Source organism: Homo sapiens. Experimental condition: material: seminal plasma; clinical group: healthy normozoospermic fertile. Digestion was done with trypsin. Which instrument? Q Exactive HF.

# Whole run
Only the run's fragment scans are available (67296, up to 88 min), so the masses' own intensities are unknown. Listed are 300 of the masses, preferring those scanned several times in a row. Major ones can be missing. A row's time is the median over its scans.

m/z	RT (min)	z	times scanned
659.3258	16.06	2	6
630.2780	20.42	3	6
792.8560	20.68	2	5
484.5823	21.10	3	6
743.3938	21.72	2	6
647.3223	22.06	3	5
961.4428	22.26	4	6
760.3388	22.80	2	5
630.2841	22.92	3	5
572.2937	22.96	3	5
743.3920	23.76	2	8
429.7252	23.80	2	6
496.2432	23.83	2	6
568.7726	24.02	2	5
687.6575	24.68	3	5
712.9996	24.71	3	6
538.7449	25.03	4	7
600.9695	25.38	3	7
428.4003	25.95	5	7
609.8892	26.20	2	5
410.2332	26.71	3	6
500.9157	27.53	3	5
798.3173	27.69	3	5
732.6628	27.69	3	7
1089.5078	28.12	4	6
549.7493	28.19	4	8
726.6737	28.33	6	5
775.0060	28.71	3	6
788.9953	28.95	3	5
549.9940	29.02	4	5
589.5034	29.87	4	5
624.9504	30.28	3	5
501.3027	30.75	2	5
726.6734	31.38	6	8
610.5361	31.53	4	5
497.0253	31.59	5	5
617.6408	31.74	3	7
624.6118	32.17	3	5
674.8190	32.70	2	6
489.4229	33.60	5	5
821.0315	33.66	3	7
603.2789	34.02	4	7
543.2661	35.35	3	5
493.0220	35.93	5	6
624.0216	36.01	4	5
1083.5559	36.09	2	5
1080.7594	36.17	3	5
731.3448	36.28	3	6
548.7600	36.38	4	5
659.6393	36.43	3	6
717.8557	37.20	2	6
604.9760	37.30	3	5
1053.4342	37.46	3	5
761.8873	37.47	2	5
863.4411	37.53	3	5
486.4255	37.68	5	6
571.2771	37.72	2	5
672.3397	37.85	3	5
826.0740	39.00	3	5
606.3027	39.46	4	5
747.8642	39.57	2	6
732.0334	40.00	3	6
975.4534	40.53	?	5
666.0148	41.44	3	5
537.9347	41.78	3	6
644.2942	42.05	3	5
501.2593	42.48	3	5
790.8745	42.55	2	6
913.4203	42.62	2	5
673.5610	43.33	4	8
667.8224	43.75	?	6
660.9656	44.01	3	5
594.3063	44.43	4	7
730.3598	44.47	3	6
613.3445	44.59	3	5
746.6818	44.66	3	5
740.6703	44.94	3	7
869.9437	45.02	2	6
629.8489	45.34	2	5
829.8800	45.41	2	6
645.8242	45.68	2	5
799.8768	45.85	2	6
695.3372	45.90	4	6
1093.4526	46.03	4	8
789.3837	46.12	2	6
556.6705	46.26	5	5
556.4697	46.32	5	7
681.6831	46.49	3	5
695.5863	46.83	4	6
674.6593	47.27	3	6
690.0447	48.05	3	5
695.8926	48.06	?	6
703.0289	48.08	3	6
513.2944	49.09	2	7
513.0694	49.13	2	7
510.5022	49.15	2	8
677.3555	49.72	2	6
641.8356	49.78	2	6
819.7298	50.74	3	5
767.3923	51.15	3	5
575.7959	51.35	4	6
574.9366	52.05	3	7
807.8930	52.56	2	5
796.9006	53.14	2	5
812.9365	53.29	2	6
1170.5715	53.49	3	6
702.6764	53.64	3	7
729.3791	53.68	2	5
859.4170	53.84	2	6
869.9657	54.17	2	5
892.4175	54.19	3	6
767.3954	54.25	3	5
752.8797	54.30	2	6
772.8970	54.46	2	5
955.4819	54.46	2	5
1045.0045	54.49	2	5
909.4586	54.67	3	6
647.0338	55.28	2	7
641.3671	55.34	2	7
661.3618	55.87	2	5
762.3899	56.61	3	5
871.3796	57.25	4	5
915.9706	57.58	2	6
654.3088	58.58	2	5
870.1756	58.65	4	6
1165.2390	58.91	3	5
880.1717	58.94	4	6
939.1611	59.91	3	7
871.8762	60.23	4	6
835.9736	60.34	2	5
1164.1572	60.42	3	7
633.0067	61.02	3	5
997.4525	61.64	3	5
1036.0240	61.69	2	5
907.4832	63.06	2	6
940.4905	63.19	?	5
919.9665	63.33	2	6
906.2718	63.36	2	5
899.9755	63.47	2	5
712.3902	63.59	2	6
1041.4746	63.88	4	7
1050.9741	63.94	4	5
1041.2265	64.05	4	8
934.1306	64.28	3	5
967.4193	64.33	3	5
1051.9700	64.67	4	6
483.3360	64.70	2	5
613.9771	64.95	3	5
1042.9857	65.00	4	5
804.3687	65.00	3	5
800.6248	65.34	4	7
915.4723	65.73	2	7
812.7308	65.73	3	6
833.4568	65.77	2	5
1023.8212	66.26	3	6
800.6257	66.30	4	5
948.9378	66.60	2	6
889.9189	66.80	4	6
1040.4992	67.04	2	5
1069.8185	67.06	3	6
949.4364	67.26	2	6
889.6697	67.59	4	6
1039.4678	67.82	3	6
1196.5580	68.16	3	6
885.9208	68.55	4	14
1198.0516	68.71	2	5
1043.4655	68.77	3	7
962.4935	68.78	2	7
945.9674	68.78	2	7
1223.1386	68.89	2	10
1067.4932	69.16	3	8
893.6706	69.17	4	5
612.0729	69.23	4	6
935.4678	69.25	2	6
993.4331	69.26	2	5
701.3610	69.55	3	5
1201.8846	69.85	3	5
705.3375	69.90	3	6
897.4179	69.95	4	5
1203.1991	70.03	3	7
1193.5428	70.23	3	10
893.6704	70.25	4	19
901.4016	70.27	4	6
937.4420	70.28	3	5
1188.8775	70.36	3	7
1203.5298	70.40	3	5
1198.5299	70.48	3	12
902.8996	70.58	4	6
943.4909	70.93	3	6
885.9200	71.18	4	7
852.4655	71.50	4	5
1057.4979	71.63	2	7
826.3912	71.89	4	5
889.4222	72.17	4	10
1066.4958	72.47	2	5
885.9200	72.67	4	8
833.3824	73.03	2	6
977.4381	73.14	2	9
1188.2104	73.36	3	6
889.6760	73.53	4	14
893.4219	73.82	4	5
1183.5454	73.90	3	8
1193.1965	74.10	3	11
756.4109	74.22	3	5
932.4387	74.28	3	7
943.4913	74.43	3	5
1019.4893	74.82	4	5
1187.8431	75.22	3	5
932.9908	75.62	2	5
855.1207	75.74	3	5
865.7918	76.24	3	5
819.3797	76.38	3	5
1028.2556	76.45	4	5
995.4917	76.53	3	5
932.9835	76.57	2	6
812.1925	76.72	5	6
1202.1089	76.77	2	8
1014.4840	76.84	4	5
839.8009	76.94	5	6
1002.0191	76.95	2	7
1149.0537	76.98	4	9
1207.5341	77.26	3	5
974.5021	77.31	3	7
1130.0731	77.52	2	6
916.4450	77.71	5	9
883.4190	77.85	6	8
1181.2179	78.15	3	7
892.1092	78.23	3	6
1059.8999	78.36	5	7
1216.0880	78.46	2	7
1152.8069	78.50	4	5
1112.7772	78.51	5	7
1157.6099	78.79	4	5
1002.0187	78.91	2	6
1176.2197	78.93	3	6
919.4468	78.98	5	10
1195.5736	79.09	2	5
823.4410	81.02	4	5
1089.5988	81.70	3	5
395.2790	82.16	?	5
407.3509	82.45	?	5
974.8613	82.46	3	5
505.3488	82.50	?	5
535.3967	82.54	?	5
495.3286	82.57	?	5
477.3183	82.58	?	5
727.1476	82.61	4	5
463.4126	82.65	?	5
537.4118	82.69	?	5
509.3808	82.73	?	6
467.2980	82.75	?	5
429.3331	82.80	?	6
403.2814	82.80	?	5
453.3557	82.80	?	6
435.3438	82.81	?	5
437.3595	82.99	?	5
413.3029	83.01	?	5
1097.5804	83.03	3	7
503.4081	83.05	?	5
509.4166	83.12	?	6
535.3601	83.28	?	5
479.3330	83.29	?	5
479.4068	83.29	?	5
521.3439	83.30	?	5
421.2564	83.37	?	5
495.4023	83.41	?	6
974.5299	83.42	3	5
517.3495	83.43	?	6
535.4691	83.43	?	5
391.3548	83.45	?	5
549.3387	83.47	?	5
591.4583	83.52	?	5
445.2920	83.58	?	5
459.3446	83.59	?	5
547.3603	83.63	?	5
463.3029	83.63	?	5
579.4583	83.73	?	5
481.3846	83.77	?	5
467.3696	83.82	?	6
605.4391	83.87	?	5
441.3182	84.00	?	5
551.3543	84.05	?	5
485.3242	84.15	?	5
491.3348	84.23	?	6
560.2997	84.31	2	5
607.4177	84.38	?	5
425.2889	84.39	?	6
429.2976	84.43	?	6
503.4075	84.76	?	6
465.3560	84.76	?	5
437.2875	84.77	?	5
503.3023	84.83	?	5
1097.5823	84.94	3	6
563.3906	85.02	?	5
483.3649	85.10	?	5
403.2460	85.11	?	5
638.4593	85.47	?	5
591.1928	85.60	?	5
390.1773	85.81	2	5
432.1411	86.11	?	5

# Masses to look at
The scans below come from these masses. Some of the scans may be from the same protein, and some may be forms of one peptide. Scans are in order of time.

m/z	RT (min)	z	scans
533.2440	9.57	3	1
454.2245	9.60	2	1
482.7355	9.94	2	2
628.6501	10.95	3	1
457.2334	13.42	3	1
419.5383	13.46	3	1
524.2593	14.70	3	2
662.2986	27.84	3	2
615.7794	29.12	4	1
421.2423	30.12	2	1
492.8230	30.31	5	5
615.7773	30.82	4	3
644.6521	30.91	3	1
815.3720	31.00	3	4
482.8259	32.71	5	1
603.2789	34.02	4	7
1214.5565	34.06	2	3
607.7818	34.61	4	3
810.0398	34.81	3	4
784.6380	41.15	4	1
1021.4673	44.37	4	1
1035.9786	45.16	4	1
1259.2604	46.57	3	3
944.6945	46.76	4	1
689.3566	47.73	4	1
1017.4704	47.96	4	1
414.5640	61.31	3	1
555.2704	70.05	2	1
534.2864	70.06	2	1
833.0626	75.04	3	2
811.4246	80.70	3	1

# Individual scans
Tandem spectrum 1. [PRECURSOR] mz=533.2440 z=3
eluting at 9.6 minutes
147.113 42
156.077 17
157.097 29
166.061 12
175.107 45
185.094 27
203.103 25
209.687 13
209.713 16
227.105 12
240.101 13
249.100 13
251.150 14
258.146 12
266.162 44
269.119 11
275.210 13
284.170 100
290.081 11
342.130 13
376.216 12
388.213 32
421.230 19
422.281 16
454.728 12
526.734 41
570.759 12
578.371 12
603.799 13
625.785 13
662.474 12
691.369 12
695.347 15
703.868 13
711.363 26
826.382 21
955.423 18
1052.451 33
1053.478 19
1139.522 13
Shortlist: no confident match

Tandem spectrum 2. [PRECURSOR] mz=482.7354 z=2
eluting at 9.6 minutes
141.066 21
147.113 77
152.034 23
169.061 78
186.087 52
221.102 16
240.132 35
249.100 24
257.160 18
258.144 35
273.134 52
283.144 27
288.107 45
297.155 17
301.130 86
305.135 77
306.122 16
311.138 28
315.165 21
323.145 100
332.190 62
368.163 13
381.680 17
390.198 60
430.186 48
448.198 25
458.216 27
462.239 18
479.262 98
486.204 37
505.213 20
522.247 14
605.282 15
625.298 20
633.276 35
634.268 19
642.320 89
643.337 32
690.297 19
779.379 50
Shortlist: {"GQHYFGQK": "very high, 99%"}
Ions assigned: 323.145: b3; 479.262: y4; 642.320: y5; 301.130: int(HY); 169.061: b2-NH3; 147.113: y1; 305.135: b3-H2O; 332.190: y3; 390.198: y6++; 186.087: b2; 273.134: int(HY-CO); 779.379: y6; 486.204: b4; 258.144: y2-NH3; 240.132: y4++; 633.276: b5; 311.138: int(YF); 283.144: int(YF-CO); 448.198: int(HYF); 315.165: y3-NH3; 505.213: int(HYFG); 625.298: y5-NH3; 690.297: b6; 462.239: y4-NH3; 257.160: y2-H2O; 381.680: y6-NH3++; 306.122: b3-NH3; 605.282: a5

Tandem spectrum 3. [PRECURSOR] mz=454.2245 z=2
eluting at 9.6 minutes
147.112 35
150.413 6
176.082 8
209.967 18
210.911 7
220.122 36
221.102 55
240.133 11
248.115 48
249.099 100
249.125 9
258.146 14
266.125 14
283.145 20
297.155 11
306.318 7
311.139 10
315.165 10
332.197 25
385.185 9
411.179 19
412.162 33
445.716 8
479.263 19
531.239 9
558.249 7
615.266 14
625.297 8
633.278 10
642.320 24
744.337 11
Against scan 2, this peptide measures about 57.02 Da lighter. Recurring here: scan 2's y1, y3, y4, y4++ and y5. Shifted by that mass: scan 2's b3 to 266.125 (b2 here), b6 to 633.278 (b5 here).
Shortlist: {"QHYFGQK": "very high, 99%"}
Ions assigned: 249.099: b2-NH3; 248.115: b2-H2O; 147.112: y1; 412.162: b3-NH3; 332.197: y3; 642.320: y5; 283.145: int(YF-CO); 411.179: b3-H2O; 479.263: y4; 258.146: y2-NH3; 615.266: b5-H2O; 266.125: b2; 240.133: y4++; 315.165: y3-NH3; 633.278: b5; 311.139: int(YF); 625.297: y5-NH3; 445.716: precursor-NH3++; 558.249: b4-H2O

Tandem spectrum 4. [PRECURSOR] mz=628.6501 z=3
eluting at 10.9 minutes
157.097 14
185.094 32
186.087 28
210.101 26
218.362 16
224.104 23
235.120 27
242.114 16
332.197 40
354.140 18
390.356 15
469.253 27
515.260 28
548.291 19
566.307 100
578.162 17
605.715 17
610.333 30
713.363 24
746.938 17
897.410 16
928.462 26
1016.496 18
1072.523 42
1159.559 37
Shortlist: {"GGSKGQLPSGSSQFPHGQK": "high, 90%"}
Ions assigned: 566.307: y5; 1072.523: y10; 332.197: y3; 1159.559: y11; 185.094: int(PS); 610.333: b7-H2O; 186.087: int(GQ); 515.260: b6; 469.253: y4; 235.120: int(PH); 928.462: y8; 224.104: int(PSG-H2O); 242.114: int(PSG); 157.097: int(PS-CO)

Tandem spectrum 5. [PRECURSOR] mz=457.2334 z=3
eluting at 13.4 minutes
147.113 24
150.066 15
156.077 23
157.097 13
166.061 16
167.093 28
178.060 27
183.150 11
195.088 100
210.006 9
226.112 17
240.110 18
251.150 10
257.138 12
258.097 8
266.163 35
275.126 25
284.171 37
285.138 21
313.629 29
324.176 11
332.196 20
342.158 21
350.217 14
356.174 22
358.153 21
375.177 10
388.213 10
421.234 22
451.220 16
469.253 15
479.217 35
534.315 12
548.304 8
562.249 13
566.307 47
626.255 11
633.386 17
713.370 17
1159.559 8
Relative to scan 4, the neutral mass is about 514.25 Da lighter. Recurring here: that scan's y3, y4, y5 and y11.
Shortlist: {"LPSGSSQFPHGQK": "very high, 99%"}
Ions assigned: 566.307: y5; 147.113: y1; 332.196: y3; 713.370: y6; 469.253: y4; 183.150: a2; 1159.559: y11

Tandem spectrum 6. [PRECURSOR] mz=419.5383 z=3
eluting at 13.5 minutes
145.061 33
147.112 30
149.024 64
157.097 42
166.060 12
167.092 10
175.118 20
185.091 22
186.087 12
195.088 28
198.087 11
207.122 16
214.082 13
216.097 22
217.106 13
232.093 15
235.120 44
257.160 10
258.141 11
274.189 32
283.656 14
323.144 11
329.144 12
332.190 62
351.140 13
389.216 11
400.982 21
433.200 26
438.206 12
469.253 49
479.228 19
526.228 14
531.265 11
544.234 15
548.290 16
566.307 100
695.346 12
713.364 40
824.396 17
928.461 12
Relative to scan 5, the neutral mass is about 113.09 Da lighter. Shared peaks include scan 5's y1, y3, y4, y5 and y6.
Shortlist: {"PSGSSQFPHGQK": "very high, 99%"}
Ions assigned: 566.307: y5; 332.190: y3; 469.253: y4; 235.120: int(PH); 157.097: a2; 713.364: y6; 145.061: int(SG); 147.112: y1; 195.088: int(HG); 185.091: b2; 216.097: int(SQ); 824.396: y7-NH3; 207.122: int(PH-CO); 232.093: int(SGS); 544.234: b6; 283.656: y5++; 526.228: b6-H2O; 214.082: int(SGS-H2O); 186.087: int(GQ); 329.144: b4; 928.461: y8; 198.087: int(SQ-H2O); 323.144: int(HGQ); 258.141: y2-NH3; 167.092: int(HG-CO); 257.160: y2-H2O

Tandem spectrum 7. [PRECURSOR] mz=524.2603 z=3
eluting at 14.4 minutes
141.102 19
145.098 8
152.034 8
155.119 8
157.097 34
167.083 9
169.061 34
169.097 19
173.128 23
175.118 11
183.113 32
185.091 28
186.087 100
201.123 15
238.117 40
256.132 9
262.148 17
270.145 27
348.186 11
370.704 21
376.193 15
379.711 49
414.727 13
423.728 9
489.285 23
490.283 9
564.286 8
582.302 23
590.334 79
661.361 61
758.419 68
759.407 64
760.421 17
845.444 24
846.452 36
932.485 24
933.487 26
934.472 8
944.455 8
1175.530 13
Shortlist: unassigned

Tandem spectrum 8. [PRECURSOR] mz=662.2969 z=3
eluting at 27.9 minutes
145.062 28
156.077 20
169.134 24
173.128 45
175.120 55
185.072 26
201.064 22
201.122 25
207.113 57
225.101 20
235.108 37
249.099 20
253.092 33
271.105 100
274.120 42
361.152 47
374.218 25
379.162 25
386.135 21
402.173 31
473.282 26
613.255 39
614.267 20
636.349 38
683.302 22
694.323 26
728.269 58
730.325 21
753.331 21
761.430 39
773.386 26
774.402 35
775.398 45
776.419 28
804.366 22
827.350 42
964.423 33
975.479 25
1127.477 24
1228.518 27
Shortlist: {"GSFSIQHTYHVDINDHD": "very high, 99%"}
Ions assigned: 271.105: y2; 361.152: b4-H2O; 274.120: b3-H2O; 827.350: y7; 613.255: y5; 964.423: y8; 253.092: y2-H2O; 145.062: b2; 1228.518: y10; 379.162: b4; 1127.477: y9; 683.302: y11++; 386.135: y3

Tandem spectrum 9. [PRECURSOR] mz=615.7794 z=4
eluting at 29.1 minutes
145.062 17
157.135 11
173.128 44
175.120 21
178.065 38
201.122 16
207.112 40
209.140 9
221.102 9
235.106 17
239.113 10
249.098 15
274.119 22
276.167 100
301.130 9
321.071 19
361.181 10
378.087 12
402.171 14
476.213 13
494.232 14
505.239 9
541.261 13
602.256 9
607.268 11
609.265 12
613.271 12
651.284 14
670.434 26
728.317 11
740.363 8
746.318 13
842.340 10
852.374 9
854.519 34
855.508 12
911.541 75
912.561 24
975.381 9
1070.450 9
Shortlist: {"GSFSIQHTYHVDINDHDW[Dioxidation]TR": "low, 40%", "other": "low, 60%"}
Ions assigned: 276.167: y2; 274.119: b3-H2O; 175.120: y1; 145.062: b2; 494.232: y3; 746.318: y5; 609.265: y4; 728.317: y5-H2O; 602.256: y9++; 1070.450: y8-H2O; 975.381: y7; 852.374: y13++

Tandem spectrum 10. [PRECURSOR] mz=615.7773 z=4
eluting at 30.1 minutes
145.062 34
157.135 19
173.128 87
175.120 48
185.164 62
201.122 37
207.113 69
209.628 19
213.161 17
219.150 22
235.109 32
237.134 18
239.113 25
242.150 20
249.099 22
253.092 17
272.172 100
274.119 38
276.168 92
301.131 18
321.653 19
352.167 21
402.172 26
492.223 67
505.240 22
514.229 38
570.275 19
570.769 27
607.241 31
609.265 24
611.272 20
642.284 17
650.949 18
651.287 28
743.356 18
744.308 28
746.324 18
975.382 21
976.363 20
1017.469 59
Shortlist: {"GSFSIQHTYHVDINDHDW[Dioxidation]TR": "low, 40%", "other": "low, 60%"}
Ions assigned: 276.168: y2; 175.120: y1; 274.119: b3-H2O; 145.062: b2; 570.769: b10-H2O++; 609.265: y4; 611.272: precursor-H2O++++; 743.356: b13++; 746.324: y5

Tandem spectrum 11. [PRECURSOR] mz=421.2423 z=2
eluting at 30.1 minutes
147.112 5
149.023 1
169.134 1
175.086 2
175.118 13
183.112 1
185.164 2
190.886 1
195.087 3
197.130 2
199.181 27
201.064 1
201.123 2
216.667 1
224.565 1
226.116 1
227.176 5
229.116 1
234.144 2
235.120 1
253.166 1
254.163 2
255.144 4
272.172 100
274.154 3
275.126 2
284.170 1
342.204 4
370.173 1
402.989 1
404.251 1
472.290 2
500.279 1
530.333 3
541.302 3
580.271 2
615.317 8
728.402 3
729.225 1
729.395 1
Shortlist: {"LLDLDPR": "high, 95%"}
Ions assigned: 272.172: y2; 199.181: a2; 175.118: y1; 615.317: y5; 227.176: b2; 342.204: b3; 255.144: y2-NH3; 728.402: y6; 254.163: y2-H2O; 500.279: y4; 370.173: y3-NH3

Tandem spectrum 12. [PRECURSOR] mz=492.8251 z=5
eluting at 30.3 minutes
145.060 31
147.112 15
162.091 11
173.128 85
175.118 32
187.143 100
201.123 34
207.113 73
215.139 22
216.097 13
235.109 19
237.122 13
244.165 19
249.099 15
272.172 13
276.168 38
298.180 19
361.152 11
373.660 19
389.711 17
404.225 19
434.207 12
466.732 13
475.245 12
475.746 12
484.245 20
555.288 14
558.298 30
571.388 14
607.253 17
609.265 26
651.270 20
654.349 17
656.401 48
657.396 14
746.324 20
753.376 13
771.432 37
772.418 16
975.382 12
Shortlist: {"GSFSIQHTYHVDINDHDW[Dioxidation]TR": "low, 40%", "other": "low, 60%"}
Ions assigned: 276.168: y2; 175.118: y1; 145.060: b2; 609.265: y4; 746.324: y5; 373.660: y5++; 975.382: y7; 361.152: b4-H2O

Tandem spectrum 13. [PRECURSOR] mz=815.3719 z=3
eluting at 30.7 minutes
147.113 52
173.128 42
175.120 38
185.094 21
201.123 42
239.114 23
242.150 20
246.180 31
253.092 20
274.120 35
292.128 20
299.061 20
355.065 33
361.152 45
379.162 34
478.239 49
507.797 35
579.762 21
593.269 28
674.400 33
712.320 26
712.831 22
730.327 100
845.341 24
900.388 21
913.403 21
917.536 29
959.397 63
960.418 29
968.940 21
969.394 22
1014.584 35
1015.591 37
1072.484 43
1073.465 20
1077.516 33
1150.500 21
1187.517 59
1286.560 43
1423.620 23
Compared with scan 8, this peptide measures about 459.22 Da heavier. The peaks in common include scan 8's b4. Moved by the same mass: scan 8's y2 to 730.327 (y5 here), y3 to 845.341 (y6 here), y5 to 1072.484 (y8 here), y7 to 1286.560 (y10 here), y8 to 1423.620 (y11 here).
Shortlist: {"GSFSIQHTYHVDINDHDW[Oxidation]TR": "moderate, 75%", "other": "very low, 25%"}
Ions assigned: 730.327: y5; 959.397: y7; 1187.517: y9; 478.239: y3; 361.152: b4-H2O; 1072.484: y8; 1286.560: y10; 173.128: int(SI-CO); 201.123: int(SI); 175.120: y1; 274.120: b3-H2O; 379.162: b4; 593.269: y4; 712.320: y11++; 845.341: y6; 1423.620: y11; 239.114: int(HT); 579.762: b10++; 242.150: int(IQ); 253.092: int(DH); 292.128: b3

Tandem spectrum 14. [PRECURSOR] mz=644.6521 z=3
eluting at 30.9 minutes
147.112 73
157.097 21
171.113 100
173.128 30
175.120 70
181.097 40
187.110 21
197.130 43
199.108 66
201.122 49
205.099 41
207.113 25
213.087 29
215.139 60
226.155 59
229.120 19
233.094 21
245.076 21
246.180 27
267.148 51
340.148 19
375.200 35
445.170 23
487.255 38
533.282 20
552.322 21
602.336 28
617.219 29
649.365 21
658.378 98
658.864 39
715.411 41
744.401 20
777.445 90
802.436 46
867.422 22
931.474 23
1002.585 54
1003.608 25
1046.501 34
Shortlist: {"PTMDGDPDTPKPVSFTVK": "high, 90%"}
Ions assigned: 171.113: a2; 777.445: y7; 147.112: y1; 199.108: b2; 226.155: int(PK); 1002.585: y9; 201.122: int(TV); 205.099: int(TM-CO); 181.097: b2-H2O; 173.128: int(TV-CO); 617.219: b6; 213.087: int(DP); 246.180: y2; 445.170: b4; 867.422: y16++; 233.094: int(TM); 649.365: y12-H2O++; 552.322: y10++; 744.401: y14++

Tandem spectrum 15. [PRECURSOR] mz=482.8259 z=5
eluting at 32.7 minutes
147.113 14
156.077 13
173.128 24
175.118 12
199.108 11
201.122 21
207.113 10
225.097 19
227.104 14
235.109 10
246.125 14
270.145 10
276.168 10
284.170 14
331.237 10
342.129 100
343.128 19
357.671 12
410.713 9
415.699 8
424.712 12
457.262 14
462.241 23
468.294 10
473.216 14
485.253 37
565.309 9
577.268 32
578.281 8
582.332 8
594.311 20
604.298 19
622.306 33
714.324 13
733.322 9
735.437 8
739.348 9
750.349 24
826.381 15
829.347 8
Shortlist: {"GS[Dehydrated]FSIQHTYHVDINDHDWTR": "very low, 15%", "GSFS[Dehydrated]IQHTYHVDINDHDWTR": "very low, 15%", "GSFSIQHT[Dehydrated]YHVDINDHDWTR": "very low, 5%", "other": "moderate, 65%"}
Ions assigned under the best match: 577.268: y4; 462.241: y3; 246.125: a3; 714.324: y5; 175.118: y1; 357.671: y5++; 276.168: y2; 739.348: b7; 829.347: y6

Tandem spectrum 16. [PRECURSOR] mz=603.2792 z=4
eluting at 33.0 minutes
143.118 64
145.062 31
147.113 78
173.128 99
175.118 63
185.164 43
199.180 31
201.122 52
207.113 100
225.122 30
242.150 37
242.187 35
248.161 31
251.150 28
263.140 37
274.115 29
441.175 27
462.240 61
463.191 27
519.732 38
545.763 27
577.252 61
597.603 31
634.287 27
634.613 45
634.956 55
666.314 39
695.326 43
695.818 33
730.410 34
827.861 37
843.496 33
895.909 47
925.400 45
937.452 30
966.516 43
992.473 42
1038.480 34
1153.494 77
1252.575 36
Shortlist: {"GSFSIQHTYHVDIND[Dehydrated]HDWTR": "very low, 20%", "GSFSIQHTYHVDINDHD[Dehydrated]WTR": "very low, 20%", "other": "low, 60%"}
Ions assigned under the best match: 1153.494: y9; 175.118: y1; 462.240: y3; 577.252: y9++; 895.909: y14++; 925.400: y7; 695.326: y11++; 519.732: y8++; 1252.575: y10; 1038.480: y8; 145.062: b2; 597.603: y14+++; 274.115: b3-H2O; 463.191: y7++

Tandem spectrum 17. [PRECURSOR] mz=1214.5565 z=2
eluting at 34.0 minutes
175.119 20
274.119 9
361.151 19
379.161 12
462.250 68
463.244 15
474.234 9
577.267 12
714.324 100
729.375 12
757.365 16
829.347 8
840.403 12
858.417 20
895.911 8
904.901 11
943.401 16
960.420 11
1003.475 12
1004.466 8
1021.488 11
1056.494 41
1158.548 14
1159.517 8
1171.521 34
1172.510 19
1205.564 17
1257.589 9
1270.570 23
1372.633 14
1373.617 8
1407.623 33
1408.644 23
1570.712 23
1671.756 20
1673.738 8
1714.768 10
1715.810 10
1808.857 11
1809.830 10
Against scan 8, the neutral mass is about 443.23 Da heavier. The peaks in common include that scan's b4. Moved by the same mass: scan 8's y2 to 714.324 (y5 here), y3 to 829.347 (y6 here), y5 to 1056.494 (y8 here), y7 to 1270.570 (y10 here), y8 to 1407.623 (y11 here).
Shortlist: {"GSFSIQHTYHVDINDHDWTR": "very high, 99%"}
Ions assigned: 714.324: y5; 462.250: y3; 1056.494: y8; 1171.521: y9; 1407.623: y11; 1570.712: y12; 1270.570: y10; 175.119: y1; 858.417: b8; 1671.756: y13; 361.151: b4-H2O; 1205.564: precursor-H2O++; 757.365: b7; 943.401: y7; 1372.633: b12; 1158.548: b10; 379.161: b4; 840.403: b8-H2O; 577.267: y4; 1003.475: b9-H2O; 960.420: y15-NH3++; 1021.488: b9; 904.901: y14++; 1714.768: b15; 274.119: b3-H2O; 474.234: b5-H2O; 1257.589: b11; 829.347: y6; 1004.466: b9-NH3; 895.911: y14-H2O++

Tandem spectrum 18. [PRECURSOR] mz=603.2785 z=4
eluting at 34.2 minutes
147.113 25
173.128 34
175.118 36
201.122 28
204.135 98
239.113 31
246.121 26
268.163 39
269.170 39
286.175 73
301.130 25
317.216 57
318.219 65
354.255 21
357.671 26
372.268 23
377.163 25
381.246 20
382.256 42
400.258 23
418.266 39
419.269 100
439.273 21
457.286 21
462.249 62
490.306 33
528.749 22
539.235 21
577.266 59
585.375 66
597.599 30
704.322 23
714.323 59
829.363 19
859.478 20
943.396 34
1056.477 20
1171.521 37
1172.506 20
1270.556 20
Shortlist: {"GSFSIQHT[Dehydrated]YHVDINDHDWTR": "very low, 35%", "GS[Dehydrated]FSIQHTYHVDINDHDWTR": "very low, 30%", "GSFS[Dehydrated]IQHTYHVDINDHDWTR": "very low, 25%", "other": "very low, 10%"}
Ions assigned under the best match: 462.249: y3; 714.323: y5; 577.266: y4; 1171.521: y9; 175.118: y1; 943.396: y7; 597.599: y14+++; 357.671: y5++; 704.322: y11++; 528.749: y8++; 1270.556: y10; 1056.477: y8; 829.363: y6

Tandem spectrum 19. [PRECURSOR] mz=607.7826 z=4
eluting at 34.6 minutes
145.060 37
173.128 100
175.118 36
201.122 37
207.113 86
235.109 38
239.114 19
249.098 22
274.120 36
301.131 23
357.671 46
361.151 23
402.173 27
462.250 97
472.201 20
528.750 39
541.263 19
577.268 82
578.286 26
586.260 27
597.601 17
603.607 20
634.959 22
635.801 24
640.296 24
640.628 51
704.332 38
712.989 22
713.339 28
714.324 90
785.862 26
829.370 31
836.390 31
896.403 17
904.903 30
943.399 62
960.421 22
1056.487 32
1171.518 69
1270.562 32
Same neutral mass as scan 17, in a different charge state. Shared peaks include that scan's y3, y4, y5, y7, y8, y9, y10 and y14++.
Shortlist: {"GSFSIQHTYHVDINDHDWTR": "very high, 99%"}
Ions assigned: 173.128: int(SI-CO); 462.250: y3; 714.324: y5; 207.113: int(SF-CO); 577.268: y4; 1171.518: y9; 943.399: y7; 357.671: y5++; 528.750: y8++; 235.109: int(SF); 704.332: y11++; 145.060: b2; 201.122: int(SI); 175.118: y1; 274.120: b3-H2O; 1270.562: y10; 1056.487: y8; 829.370: y6; 836.390: y13++; 904.903: y14++; 586.260: y9++; 785.862: y12++; 635.801: y10++; 301.131: int(YH); 361.151: b4-H2O; 960.421: y15-NH3++; 712.989: y17+++; 603.607: y14+++; 472.201: y7++; 239.114: int(HT); 896.403: y14-NH3++

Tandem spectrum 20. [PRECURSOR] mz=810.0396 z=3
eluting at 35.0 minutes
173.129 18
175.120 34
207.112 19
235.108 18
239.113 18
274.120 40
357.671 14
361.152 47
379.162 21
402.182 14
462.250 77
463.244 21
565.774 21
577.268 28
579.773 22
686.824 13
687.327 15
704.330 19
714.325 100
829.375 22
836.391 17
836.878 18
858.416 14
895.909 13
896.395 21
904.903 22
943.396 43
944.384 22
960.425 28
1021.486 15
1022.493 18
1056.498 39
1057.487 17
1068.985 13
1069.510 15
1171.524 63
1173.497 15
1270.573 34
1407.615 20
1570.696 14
Same neutral mass as scan 17, in a different charge state. Shared peaks include scan 17's y5, y7, y8, y9, y10, y11, y12 and y14++.
Shortlist: {"GSFSIQHTYHVDINDHDWTR": "very high, 99%"}
Ions assigned: 714.325: y5; 462.250: y3; 1171.524: y9; 361.152: b4-H2O; 943.396: y7; 274.120: b3-H2O; 1056.498: y8; 175.120: y1; 1270.573: y10; 577.268: y4; 960.425: y15-NH3++; 829.375: y6; 579.773: b10++; 904.903: y14++; 896.395: y14-NH3++; 379.162: b4; 1407.615: y11; 207.112: int(SF-CO); 704.330: y11++; 235.108: int(SF); 1022.493: b9 M+1; 239.113: int(HT); 836.391: y13++; 687.327: b12++ M+1; 1021.486: b9; 402.182: int(HTY); 858.416: b8; 1570.696: y12; 357.671: y5++; 895.909: y14-H2O++; 686.824: b12++; 1068.985: y17++

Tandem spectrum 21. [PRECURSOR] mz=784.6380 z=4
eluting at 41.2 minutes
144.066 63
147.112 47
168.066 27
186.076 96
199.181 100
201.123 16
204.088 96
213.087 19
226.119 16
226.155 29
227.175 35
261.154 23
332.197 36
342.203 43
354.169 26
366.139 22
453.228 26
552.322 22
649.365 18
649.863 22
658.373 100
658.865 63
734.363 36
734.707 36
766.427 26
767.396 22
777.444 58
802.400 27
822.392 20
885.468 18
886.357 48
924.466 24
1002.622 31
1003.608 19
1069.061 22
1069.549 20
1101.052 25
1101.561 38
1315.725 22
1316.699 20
Shortlist: not identified

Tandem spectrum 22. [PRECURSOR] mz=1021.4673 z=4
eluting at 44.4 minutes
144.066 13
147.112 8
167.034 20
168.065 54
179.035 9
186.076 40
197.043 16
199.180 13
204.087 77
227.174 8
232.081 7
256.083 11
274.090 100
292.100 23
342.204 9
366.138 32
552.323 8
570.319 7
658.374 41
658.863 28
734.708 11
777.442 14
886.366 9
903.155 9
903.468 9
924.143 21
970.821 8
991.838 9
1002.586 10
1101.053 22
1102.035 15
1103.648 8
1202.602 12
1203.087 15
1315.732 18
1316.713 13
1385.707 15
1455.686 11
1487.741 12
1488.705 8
Shortlist: no confident match

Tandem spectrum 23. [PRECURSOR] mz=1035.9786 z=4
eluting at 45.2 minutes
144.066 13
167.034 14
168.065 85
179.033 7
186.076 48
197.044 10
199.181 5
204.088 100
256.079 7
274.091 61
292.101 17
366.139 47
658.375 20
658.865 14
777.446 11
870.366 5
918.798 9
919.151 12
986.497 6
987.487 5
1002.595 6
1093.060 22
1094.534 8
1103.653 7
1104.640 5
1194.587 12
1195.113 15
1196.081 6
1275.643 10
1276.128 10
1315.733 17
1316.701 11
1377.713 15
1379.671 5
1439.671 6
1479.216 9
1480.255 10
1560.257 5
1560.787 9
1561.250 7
Shortlist: none found

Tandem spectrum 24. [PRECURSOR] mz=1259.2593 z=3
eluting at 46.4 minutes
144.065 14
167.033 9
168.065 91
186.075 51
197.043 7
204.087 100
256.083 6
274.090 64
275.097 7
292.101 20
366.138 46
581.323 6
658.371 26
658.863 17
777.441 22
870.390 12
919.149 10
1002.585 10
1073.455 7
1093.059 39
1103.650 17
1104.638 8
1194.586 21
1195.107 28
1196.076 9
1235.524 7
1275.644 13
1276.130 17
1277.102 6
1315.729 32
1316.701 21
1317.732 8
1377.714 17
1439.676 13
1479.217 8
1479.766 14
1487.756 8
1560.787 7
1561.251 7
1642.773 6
Shortlist: none found

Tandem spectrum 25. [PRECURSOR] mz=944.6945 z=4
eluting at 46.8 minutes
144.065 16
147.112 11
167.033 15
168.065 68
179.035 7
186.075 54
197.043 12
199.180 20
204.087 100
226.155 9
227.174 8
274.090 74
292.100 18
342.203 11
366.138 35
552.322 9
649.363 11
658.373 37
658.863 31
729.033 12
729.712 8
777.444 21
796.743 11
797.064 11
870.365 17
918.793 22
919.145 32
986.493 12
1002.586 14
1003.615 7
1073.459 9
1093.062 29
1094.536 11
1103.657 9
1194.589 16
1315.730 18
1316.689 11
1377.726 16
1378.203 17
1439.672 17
Shortlist: no peptide assigned

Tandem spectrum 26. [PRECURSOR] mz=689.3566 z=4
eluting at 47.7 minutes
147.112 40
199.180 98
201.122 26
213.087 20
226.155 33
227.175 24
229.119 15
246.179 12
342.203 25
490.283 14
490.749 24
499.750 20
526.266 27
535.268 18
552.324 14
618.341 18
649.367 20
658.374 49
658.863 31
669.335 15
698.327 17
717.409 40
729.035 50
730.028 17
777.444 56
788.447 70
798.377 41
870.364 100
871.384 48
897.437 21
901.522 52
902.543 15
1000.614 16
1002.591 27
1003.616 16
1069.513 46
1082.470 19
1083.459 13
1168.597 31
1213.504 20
Compared with scan 14, the neutral mass is about 822.46 Da heavier. The peaks in common include scan 14's y1, y2, y7, y9 and y10++.
Shortlist: {"LLDLDPRPTMDGDPDTPKPVSFTVK": "high, 90%"}
Ions assigned: 199.180: a2; 777.444: y7; 729.035: y20+++; 658.374: y12++; 147.112: y1; 1002.591: y9; 342.203: b3; 227.175: b2; 698.327: int(PRPTMD); 552.324: y10++; 246.179: y2

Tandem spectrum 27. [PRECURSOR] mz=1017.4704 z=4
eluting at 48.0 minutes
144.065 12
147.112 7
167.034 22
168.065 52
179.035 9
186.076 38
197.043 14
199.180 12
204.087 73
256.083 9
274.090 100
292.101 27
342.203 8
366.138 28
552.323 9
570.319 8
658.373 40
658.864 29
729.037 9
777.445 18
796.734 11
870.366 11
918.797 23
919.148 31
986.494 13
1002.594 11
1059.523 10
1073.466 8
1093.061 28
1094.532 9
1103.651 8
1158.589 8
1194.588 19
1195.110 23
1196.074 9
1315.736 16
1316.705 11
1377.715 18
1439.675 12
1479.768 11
Shortlist: none found

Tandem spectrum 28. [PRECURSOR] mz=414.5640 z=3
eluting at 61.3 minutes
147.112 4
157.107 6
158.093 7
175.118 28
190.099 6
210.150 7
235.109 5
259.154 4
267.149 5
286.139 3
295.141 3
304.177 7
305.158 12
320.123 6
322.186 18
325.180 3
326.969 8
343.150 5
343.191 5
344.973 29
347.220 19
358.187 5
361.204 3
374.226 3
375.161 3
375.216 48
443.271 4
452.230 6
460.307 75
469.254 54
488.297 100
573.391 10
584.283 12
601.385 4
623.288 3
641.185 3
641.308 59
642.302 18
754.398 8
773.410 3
Shortlist: {"RFALLGDFFR": "very high, 99%"}
Ions assigned: 488.297: b4; 641.308: y5; 469.254: y3; 375.216: b3; 175.118: y1; 347.220: a3; 322.186: y2; 584.283: y4; 305.158: y2-NH3; 573.391: a5; 754.398: y6; 304.177: b2; 158.093: y1-NH3; 320.123: int(GDF); 157.107: y1-H2O; 452.230: y3-NH3; 358.187: b3-NH3; 267.149: int(FF-CO); 601.385: b5; 623.288: y5-H2O; 286.139: int(LGD); 295.141: int(FF)

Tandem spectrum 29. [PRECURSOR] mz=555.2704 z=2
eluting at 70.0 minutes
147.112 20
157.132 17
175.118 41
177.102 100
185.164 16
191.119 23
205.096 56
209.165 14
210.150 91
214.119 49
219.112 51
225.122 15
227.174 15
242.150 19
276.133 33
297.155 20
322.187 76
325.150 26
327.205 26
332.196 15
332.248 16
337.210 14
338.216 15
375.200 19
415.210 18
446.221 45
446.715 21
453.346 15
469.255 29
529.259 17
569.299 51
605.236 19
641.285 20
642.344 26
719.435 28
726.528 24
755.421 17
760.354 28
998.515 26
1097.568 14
Relative to scan 28, the neutral mass is about 132.14 Da lighter. Recurring here: that scan's y1, y2 and y3.
Shortlist: {"FALLGDFFR, carrying an aluminium ion in place of three protons (+23.958 Da) at an undetermined site": "high, 90%"}
Ions assigned: 322.187: y2; 219.112: b2; 446.221: y7++; 175.118: y1; 469.255: y3; 191.119: a2; 641.285: b6; 332.196: b3

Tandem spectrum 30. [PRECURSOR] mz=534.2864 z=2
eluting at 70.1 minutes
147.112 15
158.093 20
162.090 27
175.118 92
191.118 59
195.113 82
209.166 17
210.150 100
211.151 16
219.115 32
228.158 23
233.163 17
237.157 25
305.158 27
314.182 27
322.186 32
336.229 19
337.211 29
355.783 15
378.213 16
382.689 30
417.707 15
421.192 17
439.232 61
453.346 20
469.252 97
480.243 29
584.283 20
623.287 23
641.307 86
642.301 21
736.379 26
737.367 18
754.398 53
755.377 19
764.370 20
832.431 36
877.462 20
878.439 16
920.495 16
Shortlist: not identified

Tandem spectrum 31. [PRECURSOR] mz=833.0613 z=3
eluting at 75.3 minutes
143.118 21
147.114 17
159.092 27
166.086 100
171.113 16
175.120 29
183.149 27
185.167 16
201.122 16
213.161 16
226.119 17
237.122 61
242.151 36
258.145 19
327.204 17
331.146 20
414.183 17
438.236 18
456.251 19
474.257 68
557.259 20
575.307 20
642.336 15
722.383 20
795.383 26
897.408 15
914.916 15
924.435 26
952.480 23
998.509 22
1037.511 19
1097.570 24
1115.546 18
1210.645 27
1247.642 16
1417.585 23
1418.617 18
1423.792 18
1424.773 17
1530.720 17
Shortlist: {"ADQELLMYSHDNIIC[Carbamidomethyl]GITSVAF": "low, 60%", "other": "low, 40%"}
Ions assigned: 166.086: y1; 237.122: y2; 1417.585: b12; 557.259: b5; 258.145: int(SVA); 1530.720: b13

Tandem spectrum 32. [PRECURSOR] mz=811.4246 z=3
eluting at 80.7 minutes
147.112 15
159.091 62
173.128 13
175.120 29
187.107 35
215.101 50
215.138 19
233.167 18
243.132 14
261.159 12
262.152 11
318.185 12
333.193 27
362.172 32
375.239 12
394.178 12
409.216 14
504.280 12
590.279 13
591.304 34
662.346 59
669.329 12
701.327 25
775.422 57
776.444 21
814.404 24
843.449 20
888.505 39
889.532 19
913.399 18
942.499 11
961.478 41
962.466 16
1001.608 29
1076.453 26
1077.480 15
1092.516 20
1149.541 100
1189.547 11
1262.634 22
Shortlist: {"EIVC[Carbamidomethyl]VPSYLELWVFYTVWK picked at isotope +1": "low, 40%", "other": "low, 60%"}
Ions assigned: 159.091: immonium W; 333.193: y2; 843.449: y6; 215.138: a2; 147.112: y1; 243.132: b2; 942.499: y7

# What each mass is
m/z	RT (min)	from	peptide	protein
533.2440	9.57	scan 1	unlabelled	-
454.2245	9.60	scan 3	QHYFGQK	SEMG2
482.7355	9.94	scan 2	GQHYFGQK	SEMG2
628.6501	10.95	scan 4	GGSKGQLPSGSSQFPHGQK	SEMG2
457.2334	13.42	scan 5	LPSGSSQFPHGQK	SEMG2
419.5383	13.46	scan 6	PSGSSQFPHGQK	SEMG2
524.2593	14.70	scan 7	unlabelled	-
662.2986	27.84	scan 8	GSFSIQHTYHVDINDHD	SEMG2
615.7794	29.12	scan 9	GSFSIQHTYHVDINDHDW[Dioxidation]TR (only a guess)	SEMG2, if the peptide is right
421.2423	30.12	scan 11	LLDLDPR	CAMP
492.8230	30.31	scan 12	GSFSIQHTYHVDINDHDW[Dioxidation]TR (only a guess)	SEMG2, if the peptide is right
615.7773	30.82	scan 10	GSFSIQHTYHVDINDHDW[Dioxidation]TR (only a guess)	SEMG2, if the peptide is right
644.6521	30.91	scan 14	PTMDGDPDTPKPVSFTVK	CAMP
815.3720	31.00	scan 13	GSFSIQHTYHVDINDHDW[Oxidation]TR (uncertain)	SEMG2, if the peptide is right
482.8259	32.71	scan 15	GS[Dehydrated]FSIQHTYHVDINDHDWTR (only a guess)	SEMG2, if the peptide is right
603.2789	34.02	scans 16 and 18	GSFSIQHT[Dehydrated]YHVDINDHDWTR (site uncertain)	SEMG2
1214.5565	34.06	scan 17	GSFSIQHTYHVDINDHDWTR	SEMG2
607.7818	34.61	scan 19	GSFSIQHTYHVDINDHDWTR	SEMG2
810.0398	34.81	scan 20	GSFSIQHTYHVDINDHDWTR	SEMG2
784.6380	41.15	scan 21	unlabelled	-
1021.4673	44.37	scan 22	unlabelled	-
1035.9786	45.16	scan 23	unlabelled	-
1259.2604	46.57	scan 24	unlabelled	-
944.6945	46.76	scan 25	unlabelled	-
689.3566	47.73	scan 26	LLDLDPRPTMDGDPDTPKPVSFTVK	CAMP
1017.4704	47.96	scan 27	unlabelled	-
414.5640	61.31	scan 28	RFALLGDFFR	CAMP
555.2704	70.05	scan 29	FALLGDFFR, carrying an aluminium ion in place of three protons (+23.958 Da) at an undetermined site	CAMP
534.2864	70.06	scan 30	unlabelled	-
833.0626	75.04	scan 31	ADQELLMYSHDNIIC[Carbamidomethyl]GITSVAF (uncertain)	GNB2, if the peptide is right
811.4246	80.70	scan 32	EIVC[Carbamidomethyl]VPSYLELWVFYTVWK picked at isotope +1 (only a guess)	SMS, if the peptide is right

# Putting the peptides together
- Scans 2, 3, 4, 5, 6, 8, 17, 18, 19 and 20: 7 peptides of Semenogelin-2 (SEMG2, Q02383). These scans cover residues 26-52 and 61-80 of its 582 residues. Scans 9, 10, 12, 13, 15 and 16 may belong here too.
- Scans 11, 14, 26, 28 and 29: 5 peptides of Cathelicidin antimicrobial peptide (CAMP, P49913). These scans cover residues 58-82 and 131-140 of its 170 residues.